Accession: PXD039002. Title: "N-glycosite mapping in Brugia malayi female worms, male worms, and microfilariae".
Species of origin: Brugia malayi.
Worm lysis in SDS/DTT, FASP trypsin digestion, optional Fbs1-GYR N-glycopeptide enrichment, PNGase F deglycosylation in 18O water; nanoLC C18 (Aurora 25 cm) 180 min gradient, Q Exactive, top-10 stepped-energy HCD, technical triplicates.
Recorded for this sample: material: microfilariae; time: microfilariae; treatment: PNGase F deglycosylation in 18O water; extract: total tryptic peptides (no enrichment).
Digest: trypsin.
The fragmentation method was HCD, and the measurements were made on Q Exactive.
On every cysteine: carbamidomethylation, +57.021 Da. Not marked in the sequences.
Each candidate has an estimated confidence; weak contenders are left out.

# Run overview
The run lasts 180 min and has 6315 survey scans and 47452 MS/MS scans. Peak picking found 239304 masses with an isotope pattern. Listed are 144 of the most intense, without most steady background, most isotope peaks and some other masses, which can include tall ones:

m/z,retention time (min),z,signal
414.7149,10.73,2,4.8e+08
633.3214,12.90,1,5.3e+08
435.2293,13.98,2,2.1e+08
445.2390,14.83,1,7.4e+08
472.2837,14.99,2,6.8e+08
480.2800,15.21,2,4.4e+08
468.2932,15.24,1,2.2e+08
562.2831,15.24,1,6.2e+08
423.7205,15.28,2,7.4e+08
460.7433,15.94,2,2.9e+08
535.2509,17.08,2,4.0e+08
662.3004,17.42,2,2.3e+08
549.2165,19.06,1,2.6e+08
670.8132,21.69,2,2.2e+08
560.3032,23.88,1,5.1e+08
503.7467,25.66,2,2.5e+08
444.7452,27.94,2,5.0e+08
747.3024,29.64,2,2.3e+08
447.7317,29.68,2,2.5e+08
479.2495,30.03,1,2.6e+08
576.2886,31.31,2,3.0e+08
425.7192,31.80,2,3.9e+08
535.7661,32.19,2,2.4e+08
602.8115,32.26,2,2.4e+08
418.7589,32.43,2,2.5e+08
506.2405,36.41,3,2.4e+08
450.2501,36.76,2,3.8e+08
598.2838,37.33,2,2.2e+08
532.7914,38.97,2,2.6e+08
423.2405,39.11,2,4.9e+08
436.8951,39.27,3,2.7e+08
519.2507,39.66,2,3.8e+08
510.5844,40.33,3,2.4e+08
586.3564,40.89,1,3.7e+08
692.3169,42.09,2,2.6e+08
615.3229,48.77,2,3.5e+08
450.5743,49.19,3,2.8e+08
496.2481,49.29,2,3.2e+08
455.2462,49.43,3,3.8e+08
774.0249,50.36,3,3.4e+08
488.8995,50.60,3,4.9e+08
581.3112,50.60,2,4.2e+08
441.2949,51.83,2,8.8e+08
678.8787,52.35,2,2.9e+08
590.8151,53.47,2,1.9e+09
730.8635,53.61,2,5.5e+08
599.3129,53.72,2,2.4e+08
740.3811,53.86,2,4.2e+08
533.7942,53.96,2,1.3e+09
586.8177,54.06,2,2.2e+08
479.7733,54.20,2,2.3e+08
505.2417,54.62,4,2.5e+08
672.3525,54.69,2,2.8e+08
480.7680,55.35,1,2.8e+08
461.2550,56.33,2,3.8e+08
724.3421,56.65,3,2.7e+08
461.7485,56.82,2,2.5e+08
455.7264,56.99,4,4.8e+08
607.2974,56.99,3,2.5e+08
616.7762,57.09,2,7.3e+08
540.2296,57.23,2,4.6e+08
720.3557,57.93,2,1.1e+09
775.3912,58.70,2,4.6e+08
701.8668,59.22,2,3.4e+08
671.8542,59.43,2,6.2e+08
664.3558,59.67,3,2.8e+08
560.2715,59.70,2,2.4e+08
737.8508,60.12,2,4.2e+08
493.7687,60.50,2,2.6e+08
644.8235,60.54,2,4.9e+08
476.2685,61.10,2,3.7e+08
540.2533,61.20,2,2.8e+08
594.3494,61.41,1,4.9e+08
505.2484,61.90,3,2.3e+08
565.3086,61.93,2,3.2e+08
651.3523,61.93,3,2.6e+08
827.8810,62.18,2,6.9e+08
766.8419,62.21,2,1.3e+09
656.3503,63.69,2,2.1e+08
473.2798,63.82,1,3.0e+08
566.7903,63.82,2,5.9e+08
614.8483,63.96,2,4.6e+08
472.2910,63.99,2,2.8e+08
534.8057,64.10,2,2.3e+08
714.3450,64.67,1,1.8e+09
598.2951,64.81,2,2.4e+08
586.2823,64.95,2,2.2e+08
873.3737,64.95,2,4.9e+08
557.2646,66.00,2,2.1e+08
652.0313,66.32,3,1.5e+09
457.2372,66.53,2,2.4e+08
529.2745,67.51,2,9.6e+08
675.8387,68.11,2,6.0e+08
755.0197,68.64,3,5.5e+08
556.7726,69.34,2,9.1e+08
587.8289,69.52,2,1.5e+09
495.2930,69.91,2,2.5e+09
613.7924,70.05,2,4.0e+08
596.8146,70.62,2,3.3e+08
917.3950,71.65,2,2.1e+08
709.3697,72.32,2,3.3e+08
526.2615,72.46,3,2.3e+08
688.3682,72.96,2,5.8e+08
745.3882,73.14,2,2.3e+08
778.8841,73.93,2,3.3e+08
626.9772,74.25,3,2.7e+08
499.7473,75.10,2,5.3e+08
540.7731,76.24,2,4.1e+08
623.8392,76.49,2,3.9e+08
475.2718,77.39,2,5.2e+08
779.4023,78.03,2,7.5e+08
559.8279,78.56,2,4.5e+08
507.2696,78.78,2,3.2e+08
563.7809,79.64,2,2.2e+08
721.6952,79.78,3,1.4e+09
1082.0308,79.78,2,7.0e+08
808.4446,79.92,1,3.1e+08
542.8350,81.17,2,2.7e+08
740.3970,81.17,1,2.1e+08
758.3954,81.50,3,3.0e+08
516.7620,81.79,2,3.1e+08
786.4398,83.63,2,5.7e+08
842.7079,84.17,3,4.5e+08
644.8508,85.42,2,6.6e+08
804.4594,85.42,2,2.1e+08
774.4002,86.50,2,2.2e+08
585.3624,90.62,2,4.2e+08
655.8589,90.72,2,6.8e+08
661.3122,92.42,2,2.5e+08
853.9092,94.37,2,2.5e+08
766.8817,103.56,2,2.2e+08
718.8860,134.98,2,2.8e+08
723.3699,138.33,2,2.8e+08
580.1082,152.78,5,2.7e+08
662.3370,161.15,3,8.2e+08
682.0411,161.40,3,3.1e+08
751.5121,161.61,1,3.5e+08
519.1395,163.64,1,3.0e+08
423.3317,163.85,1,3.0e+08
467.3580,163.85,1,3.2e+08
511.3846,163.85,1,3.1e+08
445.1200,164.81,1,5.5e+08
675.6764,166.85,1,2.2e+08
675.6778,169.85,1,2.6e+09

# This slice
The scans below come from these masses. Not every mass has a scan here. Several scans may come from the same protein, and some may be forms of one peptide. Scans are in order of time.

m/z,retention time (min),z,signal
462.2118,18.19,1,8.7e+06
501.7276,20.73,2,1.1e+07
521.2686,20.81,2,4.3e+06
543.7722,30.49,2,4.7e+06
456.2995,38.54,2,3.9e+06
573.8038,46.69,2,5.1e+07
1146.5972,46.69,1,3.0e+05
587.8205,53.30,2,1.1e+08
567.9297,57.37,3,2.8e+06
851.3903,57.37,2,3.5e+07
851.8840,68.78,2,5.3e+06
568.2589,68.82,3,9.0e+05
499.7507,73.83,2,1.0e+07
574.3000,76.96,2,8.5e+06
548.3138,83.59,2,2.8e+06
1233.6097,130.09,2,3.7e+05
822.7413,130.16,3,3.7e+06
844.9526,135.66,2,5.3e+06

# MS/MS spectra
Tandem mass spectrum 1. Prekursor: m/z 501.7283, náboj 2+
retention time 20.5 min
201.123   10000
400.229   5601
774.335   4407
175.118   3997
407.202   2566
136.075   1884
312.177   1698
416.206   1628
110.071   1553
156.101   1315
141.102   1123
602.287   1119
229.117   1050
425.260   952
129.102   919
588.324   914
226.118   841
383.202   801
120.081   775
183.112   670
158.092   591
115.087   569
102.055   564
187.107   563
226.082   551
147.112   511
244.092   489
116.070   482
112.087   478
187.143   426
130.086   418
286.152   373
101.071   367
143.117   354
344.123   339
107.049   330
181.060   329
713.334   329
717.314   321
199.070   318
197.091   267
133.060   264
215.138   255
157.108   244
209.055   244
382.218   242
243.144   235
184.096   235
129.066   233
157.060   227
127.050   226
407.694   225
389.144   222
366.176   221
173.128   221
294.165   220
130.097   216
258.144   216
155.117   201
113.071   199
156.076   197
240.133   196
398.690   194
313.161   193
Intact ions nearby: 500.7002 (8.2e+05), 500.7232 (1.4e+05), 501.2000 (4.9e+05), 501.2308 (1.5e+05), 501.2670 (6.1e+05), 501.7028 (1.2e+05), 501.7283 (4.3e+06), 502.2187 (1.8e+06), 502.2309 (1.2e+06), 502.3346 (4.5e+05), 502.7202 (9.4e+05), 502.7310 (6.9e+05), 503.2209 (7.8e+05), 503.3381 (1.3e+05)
Plausible peptides:
1) DIGDSDPQR (confident)
Protein: Cytosol aminopeptidase domain-containing protein (Bma-lap-2, A0A4E9FSX9)
Peak identities: 101.07 is imm(Q), 112.09 is imm(R-NH3), 157.11 is y1-H2O, 158.09 is y1-NH3, 175.12 is y1, 201.12 is a2, 226.12 is int PQ, 229.12 is b2, 258.14 is a3, 286.15 is y2-NH3, 382.22 is y3-H2O, 383.20 is y3-NH3, 400.23 is y3, 602.29 is y5, 717.31 is y6, 774.34 is y7

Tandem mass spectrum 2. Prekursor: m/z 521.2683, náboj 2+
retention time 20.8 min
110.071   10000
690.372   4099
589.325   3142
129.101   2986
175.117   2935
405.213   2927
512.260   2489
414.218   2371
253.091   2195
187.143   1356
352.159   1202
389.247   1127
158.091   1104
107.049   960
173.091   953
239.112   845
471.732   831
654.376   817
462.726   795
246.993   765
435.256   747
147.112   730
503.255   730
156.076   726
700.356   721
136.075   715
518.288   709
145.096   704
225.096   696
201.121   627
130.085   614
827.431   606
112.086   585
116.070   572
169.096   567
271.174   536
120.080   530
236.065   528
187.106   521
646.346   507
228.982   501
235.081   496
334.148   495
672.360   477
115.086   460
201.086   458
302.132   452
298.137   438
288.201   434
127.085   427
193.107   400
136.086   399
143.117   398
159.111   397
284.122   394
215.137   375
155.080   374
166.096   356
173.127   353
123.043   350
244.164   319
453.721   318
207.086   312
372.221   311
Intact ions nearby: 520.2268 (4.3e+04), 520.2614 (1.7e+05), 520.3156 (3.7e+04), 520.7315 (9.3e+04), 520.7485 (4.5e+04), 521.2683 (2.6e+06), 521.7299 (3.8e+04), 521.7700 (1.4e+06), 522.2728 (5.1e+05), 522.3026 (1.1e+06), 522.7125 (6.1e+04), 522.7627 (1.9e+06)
Plausible peptides:
1) VDHTAETIR (confident)
Protein: Cytosol aminopeptidase domain-containing protein (Bma-lap-2, A0A4E9FSX9)
Peak identities: 110.07 is imm(H), 112.09 is imm(R-NH3), 145.10 is int TA-CO, 155.08 is int TA-H2O, 158.09 is y1-NH3, 173.09 is int TA, 175.12 is y1, 187.11 is a2, 187.14 is int TI-CO, 201.09 is int AE, 215.14 is int TI, 225.10 is int DH-CO, 239.11 is int HT, 253.09 is int DH, 271.17 is y2-NH3, 284.12 is int TAE-H2O, 288.20 is y2, 302.13 is int TAE, 334.15 is b3-H2O, 352.16 is b3, 372.22 is y3-NH3, 389.25 is y3, 405.21 is y7-H2O^2+, 414.22 is y7^2+, 462.73 is y8-H2O^2+, 471.73 is y8^2+, 512.26 is prec-H2O^2+, 518.29 is y4, 589.33 is y5, 672.36 is y6-H2O, 690.37 is y6, 827.43 is y7

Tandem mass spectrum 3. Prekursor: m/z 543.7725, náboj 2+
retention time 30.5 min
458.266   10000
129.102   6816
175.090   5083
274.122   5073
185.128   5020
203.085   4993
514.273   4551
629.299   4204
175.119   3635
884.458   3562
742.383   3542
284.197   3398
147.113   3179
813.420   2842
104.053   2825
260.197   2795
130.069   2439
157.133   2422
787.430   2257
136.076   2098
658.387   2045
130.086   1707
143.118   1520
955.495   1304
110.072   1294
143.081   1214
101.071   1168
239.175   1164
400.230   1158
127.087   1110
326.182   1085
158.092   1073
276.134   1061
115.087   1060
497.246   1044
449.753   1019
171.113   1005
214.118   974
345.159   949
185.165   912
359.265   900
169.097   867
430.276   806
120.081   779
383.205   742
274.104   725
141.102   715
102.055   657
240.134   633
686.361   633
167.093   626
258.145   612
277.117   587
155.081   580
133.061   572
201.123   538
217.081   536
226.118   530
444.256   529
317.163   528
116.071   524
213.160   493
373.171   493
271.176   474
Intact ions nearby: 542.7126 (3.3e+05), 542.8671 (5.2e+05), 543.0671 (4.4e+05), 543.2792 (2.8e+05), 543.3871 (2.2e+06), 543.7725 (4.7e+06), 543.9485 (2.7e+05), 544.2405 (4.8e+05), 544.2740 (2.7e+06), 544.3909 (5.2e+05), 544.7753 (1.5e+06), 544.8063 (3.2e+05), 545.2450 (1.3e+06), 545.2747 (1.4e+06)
Plausible peptides:
1) MAAAIDNGPAR (confident)
Protein: Cytosol aminopeptidase domain-containing protein (Bma-lap-2, A0A4E9FSX9)
Peak identities: 104.05 is imm(M), 158.09 is y1-NH3, 175.09 is a2, 175.12 is y1, 203.09 is b2, 214.12 is int AAA, 226.12 is int GPA, 274.12 is b3, 317.16 is a4, 326.18 is y3-NH3, 345.16 is b4, 383.21 is y4-NH3, 400.23 is y4, 497.25 is y5-NH3, 514.27 is y5, 629.30 is y6, 742.38 is y7, 813.42 is y8, 884.46 is y9, 955.50 is y10

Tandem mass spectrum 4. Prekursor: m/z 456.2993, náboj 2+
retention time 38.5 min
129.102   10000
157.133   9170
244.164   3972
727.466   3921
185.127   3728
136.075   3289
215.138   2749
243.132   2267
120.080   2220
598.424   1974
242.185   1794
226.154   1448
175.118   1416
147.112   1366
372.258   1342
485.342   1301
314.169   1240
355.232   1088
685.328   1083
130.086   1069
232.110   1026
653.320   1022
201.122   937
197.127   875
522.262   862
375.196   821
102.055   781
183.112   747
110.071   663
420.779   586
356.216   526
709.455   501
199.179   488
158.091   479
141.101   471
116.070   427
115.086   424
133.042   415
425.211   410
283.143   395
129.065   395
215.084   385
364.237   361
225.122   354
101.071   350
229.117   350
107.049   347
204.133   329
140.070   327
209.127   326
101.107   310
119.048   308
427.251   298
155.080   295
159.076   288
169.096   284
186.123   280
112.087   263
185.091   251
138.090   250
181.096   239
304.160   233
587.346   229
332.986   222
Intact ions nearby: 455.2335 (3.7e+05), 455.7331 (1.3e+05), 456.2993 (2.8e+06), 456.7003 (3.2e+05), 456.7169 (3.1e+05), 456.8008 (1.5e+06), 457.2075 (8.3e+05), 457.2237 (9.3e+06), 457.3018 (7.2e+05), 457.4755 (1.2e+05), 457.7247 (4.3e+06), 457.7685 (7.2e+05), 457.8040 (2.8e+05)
Plausible peptides:
1) ALEILKPK (confident)
Protein: Cytosol aminopeptidase domain-containing protein (Bma-lap-2, A0A4E9FSX9)
Peak identities: 101.11 is imm(K), 102.06 is imm(E), 129.10 is y1-H2O, 130.09 is y1-NH3, 147.11 is y1, 157.13 is a2, 185.13 is b2, 215.14 is int LE-CO, 225.12 is int LE-H2O, 226.15 is y2-H2O, 242.19 is int LK, 243.13 is int LE, 244.16 is y2, 314.17 is b3, 355.23 is y3-NH3, 356.22 is int LEI, 364.24 is y6^2+, 372.26 is y3, 420.78 is y7^2+, 427.25 is b4, 485.34 is y4, 598.42 is y5, 709.46 is y6-H2O, 727.47 is y6

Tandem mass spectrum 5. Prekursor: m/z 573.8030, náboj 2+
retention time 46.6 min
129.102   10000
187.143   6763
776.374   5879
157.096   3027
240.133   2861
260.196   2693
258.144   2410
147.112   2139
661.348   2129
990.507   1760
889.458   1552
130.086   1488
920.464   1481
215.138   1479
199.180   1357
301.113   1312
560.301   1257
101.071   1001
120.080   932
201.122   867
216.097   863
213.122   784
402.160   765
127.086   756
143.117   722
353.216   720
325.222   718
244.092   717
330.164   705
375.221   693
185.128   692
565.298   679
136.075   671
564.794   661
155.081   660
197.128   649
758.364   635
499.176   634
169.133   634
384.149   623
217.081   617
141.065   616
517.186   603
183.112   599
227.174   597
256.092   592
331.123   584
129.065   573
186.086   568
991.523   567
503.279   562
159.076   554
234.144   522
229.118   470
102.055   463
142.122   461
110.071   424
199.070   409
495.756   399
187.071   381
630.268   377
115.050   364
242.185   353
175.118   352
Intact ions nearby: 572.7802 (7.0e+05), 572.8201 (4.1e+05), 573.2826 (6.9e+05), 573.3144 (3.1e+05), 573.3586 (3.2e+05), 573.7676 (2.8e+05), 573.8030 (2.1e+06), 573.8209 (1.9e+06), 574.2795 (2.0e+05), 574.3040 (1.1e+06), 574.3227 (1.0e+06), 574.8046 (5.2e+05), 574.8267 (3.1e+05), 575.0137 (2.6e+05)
Plausible peptides:
1) GVTIDTGGADLK (confident)
Protein: Cytosol aminopeptidase domain-containing protein (Bma-lap-2, A0A4E9FSX9)
Peak identities: 101.07 is int GA-CO, 115.05 is int GG, 129.07 is int GA, 129.10 is a2, 130.09 is y1-NH3, 141.07 is int TG-H2O, 147.11 is y1, 157.10 is b2, 159.08 is int TG, 183.11 is int VT-H2O, 186.09 is int GGA, 187.07 is int AD, 187.14 is int TI-CO, 197.13 is int TI-H2O, 199.07 is int DT-H2O, 201.12 is int VT, 215.14 is int TI, 216.10 is int TGG, 217.08 is int DT, 229.12 is int ID, 240.13 is b3-H2O, 242.19 is y2-H2O, 244.09 is int GAD, 258.14 is b3, 260.20 is y2, 301.11 is int GGAD, 330.16 is int TID, 331.12 is int DTGG, 353.22 is b4-H2O, 375.22 is y3, 495.76 is y10^2+, 503.28 is y5, 560.30 is y6, 564.79 is prec-H2O^2+, 565.30 is prec-H2O^2+ isotope, 661.35 is y7, 758.36 is y8-H2O, 776.37 is y8, 889.46 is y9, 990.51 is y10

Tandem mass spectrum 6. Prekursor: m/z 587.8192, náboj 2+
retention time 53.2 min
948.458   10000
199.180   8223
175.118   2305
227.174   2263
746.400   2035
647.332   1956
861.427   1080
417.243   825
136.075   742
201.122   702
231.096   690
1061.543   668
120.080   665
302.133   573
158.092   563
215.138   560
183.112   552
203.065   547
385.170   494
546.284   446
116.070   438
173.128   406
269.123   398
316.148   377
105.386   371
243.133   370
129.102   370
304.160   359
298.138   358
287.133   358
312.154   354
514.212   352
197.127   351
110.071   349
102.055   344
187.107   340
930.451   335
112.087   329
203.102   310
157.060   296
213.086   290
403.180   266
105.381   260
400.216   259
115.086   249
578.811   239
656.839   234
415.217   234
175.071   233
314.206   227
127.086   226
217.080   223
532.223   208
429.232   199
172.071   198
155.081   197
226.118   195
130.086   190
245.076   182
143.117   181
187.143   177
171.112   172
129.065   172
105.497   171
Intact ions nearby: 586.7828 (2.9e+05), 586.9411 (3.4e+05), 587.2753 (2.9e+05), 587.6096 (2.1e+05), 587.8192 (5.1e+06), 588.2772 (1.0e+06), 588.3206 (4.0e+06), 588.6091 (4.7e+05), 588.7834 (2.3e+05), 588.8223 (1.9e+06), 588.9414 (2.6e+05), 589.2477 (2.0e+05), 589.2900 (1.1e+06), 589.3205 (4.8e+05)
Plausible peptides:
1) IISDVTEIER (confident)
Protein: Cytosol aminopeptidase domain-containing protein (Bma-lap-2, A0A4E9FSX9)
Peak identities: 102.06 is imm(E), 112.09 is imm(R-NH3), 158.09 is y1-NH3, 173.13 is int IS-CO, 175.07 is int SD-CO, 175.12 is y1, 183.11 is int IS-H2O, 199.18 is a2, 201.12 is int IS, 203.07 is int SD, 203.10 is int TE-CO, 213.09 is int TE-H2O, 215.14 is int EI-CO, 227.17 is b2, 231.10 is int TE, 243.13 is int EI, 287.13 is y2-NH3, 298.14 is int ISD-H2O, 302.13 is int SDV, 304.16 is y2, 314.21 is b3, 316.15 is int ISD, 400.22 is y3-NH3, 403.18 is int SDVT, 415.22 is int ISDV, 417.24 is y3, 429.23 is b4, 546.28 is y4, 578.81 is prec-H2O^2+, 647.33 is y5, 746.40 is y6, 861.43 is y7, 930.45 is y8-H2O, 948.46 is y8, 1061.54 is y9

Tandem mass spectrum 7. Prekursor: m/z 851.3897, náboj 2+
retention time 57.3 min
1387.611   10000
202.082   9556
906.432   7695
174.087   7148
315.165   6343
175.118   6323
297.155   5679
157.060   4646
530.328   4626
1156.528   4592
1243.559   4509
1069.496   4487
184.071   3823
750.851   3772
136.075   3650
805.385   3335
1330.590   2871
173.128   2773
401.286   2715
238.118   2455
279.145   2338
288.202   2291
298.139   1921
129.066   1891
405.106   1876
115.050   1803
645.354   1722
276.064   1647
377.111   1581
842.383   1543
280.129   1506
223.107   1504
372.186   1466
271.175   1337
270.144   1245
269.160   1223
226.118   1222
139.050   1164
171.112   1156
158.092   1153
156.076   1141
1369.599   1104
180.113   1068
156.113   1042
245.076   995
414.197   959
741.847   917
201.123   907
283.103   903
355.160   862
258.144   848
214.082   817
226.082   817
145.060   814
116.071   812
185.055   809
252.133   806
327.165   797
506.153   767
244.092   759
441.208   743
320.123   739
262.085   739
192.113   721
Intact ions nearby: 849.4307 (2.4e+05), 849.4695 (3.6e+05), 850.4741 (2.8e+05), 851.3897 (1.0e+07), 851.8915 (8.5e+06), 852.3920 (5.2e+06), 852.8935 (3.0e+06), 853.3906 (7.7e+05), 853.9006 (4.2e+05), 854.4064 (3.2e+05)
Plausible peptides:
1) NSIGSSSYTCDEIIR (confident)
Protein: Cytosol aminopeptidase domain-containing protein (Bma-lap-2, A0A4E9FSX9)
Peak identities: 136.08 is imm(Y), 145.06 is int GS, 158.09 is y1-NH3, 171.11 is int IG, 173.13 is int SI-CO, 174.09 is a2, 175.12 is y1, 184.07 is b2-H2O, 185.06 is b2-NH3, 201.12 is int SI, 202.08 is b2, 245.08 is int DE, 258.14 is int SIG, 262.09 is int TC, 271.18 is y2-NH3, 276.06 is int CD, 288.20 is y2, 297.16 is b3-H2O, 298.14 is b3-NH3, 315.17 is b3, 355.16 is b4-NH3, 372.19 is b4, 377.11 is int TCD, 401.29 is y3, 405.11 is int CDE, 441.21 is b5-H2O, 506.15 is int TCDE, 530.33 is y4, 645.35 is y5, 741.85 is y13-H2O^2+, 750.85 is y13^2+, 805.39 is y6, 842.38 is prec-H2O^2+, 906.43 is y7, 1069.50 is y8, 1156.53 is y9, 1243.56 is y10, 1330.59 is y11, 1369.60 is y12-H2O, 1387.61 is y12

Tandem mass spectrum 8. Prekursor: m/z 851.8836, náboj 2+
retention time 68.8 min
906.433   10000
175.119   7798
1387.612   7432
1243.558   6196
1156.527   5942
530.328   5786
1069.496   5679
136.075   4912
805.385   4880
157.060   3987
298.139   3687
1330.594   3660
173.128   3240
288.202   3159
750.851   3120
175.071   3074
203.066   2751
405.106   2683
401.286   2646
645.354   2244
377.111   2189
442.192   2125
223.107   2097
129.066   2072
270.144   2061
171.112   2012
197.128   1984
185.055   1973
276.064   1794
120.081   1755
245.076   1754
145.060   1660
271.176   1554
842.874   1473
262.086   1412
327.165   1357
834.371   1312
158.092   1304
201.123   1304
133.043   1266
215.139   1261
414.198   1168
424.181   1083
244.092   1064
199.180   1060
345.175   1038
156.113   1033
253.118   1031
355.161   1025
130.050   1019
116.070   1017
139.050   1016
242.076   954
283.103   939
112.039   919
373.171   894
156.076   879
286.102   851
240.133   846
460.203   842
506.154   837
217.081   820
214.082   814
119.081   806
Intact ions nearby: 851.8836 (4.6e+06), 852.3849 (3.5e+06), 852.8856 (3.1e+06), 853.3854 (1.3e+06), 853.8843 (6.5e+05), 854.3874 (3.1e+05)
Compared with scan 7, the neutral mass is about 0.99 Da heavier. The peaks in common include scan 7's y6, y7, y8, y9, y10, y11, y12 and y13^2+. Moved by the same mass: scan 7's b2 to 203.07, b4 to 373.17.
Plausible peptides:
1) N[Deamidated]SIGSSSYTCDEIIR (confident)
Protein: Cytosol aminopeptidase domain-containing protein (Bma-lap-2, A0A4E9FSX9)
Peak identities: 133.04 is imm(C(cam)), 136.08 is imm(Y), 145.06 is int GS, 158.09 is y1-NH3, 171.11 is int IG, 173.13 is int SI-CO, 175.07 is a2, 175.12 is y1, 185.06 is b2-H2O, 201.12 is int SI, 203.07 is b2, 217.08 is int DE-CO, 245.08 is int DE, 262.09 is int TC, 271.18 is y2-NH3, 276.06 is int CD, 288.20 is y2, 298.14 is b3-H2O, 345.18 is a4, 355.16 is b4-H2O, 373.17 is b4, 377.11 is int TCD, 401.29 is y3, 405.11 is int CDE, 442.19 is b5-H2O, 460.20 is b5, 506.15 is int TCDE, 530.33 is y4, 645.35 is y5, 750.85 is y13^2+, 805.39 is y6, 842.87 is prec-H2O^2+, 906.43 is y7, 1069.50 is y8, 1156.53 is y9, 1243.56 is y10, 1330.59 is y11, 1387.61 is y12

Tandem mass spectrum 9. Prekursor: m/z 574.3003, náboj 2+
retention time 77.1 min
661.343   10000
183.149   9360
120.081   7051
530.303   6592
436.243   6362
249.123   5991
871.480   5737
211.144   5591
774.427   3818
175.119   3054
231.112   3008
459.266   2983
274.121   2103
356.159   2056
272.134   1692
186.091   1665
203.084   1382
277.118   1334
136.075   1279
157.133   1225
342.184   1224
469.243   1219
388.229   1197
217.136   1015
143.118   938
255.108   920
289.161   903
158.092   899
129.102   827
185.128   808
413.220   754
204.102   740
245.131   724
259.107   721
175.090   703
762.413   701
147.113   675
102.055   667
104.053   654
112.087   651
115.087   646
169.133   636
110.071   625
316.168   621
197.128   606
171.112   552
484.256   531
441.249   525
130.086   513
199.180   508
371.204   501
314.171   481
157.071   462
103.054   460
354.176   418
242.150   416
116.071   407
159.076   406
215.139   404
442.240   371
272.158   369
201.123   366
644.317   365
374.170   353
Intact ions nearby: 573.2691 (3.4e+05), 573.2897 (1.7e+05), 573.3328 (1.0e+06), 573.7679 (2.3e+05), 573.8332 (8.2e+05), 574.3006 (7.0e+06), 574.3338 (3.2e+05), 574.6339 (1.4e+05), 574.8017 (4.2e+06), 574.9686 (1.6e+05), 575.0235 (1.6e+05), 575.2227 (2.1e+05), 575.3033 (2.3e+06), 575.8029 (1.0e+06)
Plausible peptides:
1) EFPLMAAVNR (confident)
Protein: Cytosol aminopeptidase domain-containing protein (Bma-lap-2, A0A4E9FSX9)
Peak identities: 102.06 is a1, 104.05 is imm(M), 112.09 is imm(R-NH3), 120.08 is imm(F), 143.12 is int AV-CO, 158.09 is y1-NH3, 171.11 is int AV, 175.09 is int MA-CO, 175.12 is y1, 183.15 is int PL-CO, 203.08 is int MA, 211.14 is int PL, 217.14 is int LM-CO, 242.15 is int AAV, 245.13 is int LM, 249.12 is a2, 259.11 is b2-H2O, 272.13 is y2-NH3, 274.12 is int MAA, 277.12 is b2, 289.16 is y2, 316.17 is int LMA, 342.18 is int PLM, 356.16 is b3-H2O, 371.20 is y3-NH3, 374.17 is b3, 388.23 is y3, 413.22 is int PLMA, 436.24 is y8^2+, 442.24 is y4-NH3, 459.27 is y4, 469.24 is b4-H2O, 484.26 is int PLMAA, 530.30 is y5, 644.32 is y6-NH3, 661.34 is y6, 774.43 is y7, 871.48 is y8

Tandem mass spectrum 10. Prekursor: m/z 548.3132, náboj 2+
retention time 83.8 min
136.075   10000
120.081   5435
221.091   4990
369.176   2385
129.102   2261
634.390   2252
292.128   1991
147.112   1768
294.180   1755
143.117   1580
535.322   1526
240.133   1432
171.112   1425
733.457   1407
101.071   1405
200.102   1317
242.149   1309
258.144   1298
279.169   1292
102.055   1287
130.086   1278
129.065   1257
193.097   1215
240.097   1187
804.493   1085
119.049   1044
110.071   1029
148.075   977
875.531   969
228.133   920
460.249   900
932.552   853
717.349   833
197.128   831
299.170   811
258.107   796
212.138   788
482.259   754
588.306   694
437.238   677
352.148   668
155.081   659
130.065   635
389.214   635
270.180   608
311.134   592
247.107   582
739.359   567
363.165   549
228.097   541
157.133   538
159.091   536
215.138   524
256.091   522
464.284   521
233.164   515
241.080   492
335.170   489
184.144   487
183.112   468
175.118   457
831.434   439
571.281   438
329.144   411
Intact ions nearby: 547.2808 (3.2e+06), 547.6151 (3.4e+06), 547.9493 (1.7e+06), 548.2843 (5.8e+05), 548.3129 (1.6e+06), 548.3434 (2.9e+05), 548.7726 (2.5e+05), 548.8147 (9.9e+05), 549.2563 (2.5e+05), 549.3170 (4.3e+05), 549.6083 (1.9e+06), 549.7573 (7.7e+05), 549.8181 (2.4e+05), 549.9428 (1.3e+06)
Plausible peptides:
1) YGAAVVAGIFK (confident)
Protein: Cytosol aminopeptidase domain-containing protein (Bma-lap-2, A0A4E9FSX9)
Peak identities: 101.07 is int GA-CO, 120.08 is imm(F), 129.07 is int GA, 129.10 is y1-H2O, 130.09 is y1-NH3, 136.08 is imm(Y), 143.12 is int AV-CO, 147.11 is y1, 171.11 is int AV, 193.10 is a2, 200.10 is int GAA, 221.09 is b2, 228.13 is int VAG, 242.15 is int AAV, 270.18 is int AVV, 292.13 is b3, 294.18 is y2, 299.17 is int GAAV, 335.17 is a4, 363.17 is b4, 389.21 is int AGIF, 464.28 is y4, 535.32 is y5, 634.39 is y6, 733.46 is y7, 804.49 is y8, 875.53 is y9, 932.55 is y10

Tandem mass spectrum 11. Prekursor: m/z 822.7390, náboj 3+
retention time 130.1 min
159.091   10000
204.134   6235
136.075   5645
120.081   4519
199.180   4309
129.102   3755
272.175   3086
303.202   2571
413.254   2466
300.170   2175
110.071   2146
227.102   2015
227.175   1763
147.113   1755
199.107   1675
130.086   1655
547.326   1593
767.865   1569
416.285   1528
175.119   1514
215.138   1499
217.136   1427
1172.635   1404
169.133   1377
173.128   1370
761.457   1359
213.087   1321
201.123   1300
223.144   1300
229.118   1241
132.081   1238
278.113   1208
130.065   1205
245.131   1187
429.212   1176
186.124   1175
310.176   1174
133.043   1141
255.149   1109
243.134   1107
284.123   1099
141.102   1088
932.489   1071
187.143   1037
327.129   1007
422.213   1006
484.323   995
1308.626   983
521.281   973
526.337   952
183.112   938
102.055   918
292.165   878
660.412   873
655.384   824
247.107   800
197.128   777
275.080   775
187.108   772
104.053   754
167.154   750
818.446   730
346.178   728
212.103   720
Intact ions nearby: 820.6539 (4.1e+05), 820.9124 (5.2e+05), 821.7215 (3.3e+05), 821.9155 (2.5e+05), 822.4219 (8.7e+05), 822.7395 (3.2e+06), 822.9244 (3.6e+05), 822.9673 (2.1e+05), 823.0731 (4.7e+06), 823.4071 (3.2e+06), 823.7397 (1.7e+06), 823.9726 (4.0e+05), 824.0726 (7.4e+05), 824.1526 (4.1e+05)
Plausible peptides:
1) LIWLEYNPEGSCNETIMLVGK (confident)
Protein: Cytosol aminopeptidase domain-containing protein (Bma-lap-2, A0A4E9FSX9)
Peak identities: 102.06 is imm(E), 104.05 is imm(M), 129.10 is y1-H2O, 130.09 is y1-NH3, 133.04 is imm(C(cam)), 136.08 is imm(Y), 147.11 is y1, 159.09 is imm(W), 186.12 is y2-H2O, 187.11 is y2-NH3, 187.14 is int TI-CO, 197.13 is int TI-H2O, 199.11 is int PE-CO, 199.18 is a2, 204.13 is y2, 212.10 is int NP, 215.14 is int TI, 217.14 is int IM-CO, 227.10 is int PE, 227.18 is b2, 243.13 is int LE, 245.13 is int IM, 272.18 is int IW-CO, 275.08 is int CN, 278.11 is int YN, 284.12 is int PEG, 300.17 is int IW, 303.20 is y3, 346.18 is int TIM, 413.25 is b3, 416.29 is y4, 429.21 is int WLE, 526.34 is b4, 547.33 is y5, 655.38 is b5, 660.41 is y6, 761.46 is y7, 767.87 is y14^2+, 818.45 is b6, 932.49 is b7, 1308.63 is y12

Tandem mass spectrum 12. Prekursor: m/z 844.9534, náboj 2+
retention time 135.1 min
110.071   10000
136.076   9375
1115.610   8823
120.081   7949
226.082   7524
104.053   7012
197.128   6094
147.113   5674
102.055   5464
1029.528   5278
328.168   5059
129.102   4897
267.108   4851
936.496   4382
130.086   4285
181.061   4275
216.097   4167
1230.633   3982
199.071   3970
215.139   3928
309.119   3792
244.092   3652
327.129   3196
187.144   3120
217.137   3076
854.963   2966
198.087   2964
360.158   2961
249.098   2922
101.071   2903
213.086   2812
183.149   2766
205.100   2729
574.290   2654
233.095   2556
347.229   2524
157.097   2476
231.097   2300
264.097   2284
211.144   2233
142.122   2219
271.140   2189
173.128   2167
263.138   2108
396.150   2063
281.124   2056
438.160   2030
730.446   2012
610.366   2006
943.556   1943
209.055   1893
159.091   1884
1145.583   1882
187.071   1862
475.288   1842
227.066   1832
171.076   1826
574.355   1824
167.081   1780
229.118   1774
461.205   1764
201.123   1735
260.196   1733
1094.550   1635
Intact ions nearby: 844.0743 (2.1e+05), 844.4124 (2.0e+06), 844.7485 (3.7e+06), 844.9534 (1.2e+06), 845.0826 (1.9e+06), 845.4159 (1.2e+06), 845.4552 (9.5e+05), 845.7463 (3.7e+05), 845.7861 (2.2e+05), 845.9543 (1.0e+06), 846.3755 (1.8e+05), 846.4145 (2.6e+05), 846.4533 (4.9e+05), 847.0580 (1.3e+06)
Plausible peptides:
1) ITMLDPLTNMVELAK (fairly confident)
Protein: Cytosol aminopeptidase domain-containing protein (Bma-lap-2, A0A4E9FSX9)
Peak identities: 102.06 is imm(E), 104.05 is imm(M), 129.10 is y1-H2O, 130.09 is y1-NH3, 147.11 is y1, 187.14 is a2, 197.13 is b2-H2O, 201.12 is y2-NH3, 215.14 is b2, 328.17 is b3-H2O, 360.16 is int MLD, 461.21 is int TMLD, 574.29 is b5, 1115.61 is y10, 1230.63 is y11
Apparently also in the isolation window: ENTEGEYSGIEHEIVNGVVQSIK/3 at m/z 844.42, with 244.09 is b2, 260.20 is y2, 347.23 is y3, 475.29 is y4, 574.36 is y5, 730.45 is y7, 943.56 is y9

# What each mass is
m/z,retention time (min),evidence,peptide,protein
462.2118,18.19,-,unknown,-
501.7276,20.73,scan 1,DIGDSDPQR,Bma-lap-2
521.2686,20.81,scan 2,VDHTAETIR,Bma-lap-2
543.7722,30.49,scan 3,MAAAIDNGPAR,Bma-lap-2
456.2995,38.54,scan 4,ALEILKPK,Bma-lap-2
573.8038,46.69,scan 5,GVTIDTGGADLK,Bma-lap-2
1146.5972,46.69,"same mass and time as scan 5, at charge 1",GVTIDTGGADLK,Bma-lap-2
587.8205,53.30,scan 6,IISDVTEIER,Bma-lap-2
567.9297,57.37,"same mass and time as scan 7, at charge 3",NSIGSSSYTCDEIIR,Bma-lap-2
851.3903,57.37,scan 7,NSIGSSSYTCDEIIR,Bma-lap-2
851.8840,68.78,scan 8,N[Deamidated]SIGSSSYTCDEIIR,Bma-lap-2
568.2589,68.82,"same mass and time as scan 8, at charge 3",N[Deamidated]SIGSSSYTCDEIIR,Bma-lap-2
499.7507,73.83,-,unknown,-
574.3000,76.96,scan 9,EFPLMAAVNR,Bma-lap-2
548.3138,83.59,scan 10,YGAAVVAGIFK,Bma-lap-2
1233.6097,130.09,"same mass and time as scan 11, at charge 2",LIWLEYNPEGSCNETIMLVGK,Bma-lap-2
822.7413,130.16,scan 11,LIWLEYNPEGSCNETIMLVGK,Bma-lap-2
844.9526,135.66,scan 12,ITMLDPLTNMVELAK,Bma-lap-2

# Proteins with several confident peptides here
- Scans 1, 2, 3, 4, 5, 6, 7, 8, 9, 10, 11 and 12: 11 peptides of Cytosol aminopeptidase domain-containing protein (Bma-lap-2, A0A4E9FSX9). These scans cover residues 171-179, 202-221, 233-265, 278-296, 309-323, 341-355 and 379-398 of its 510 residues.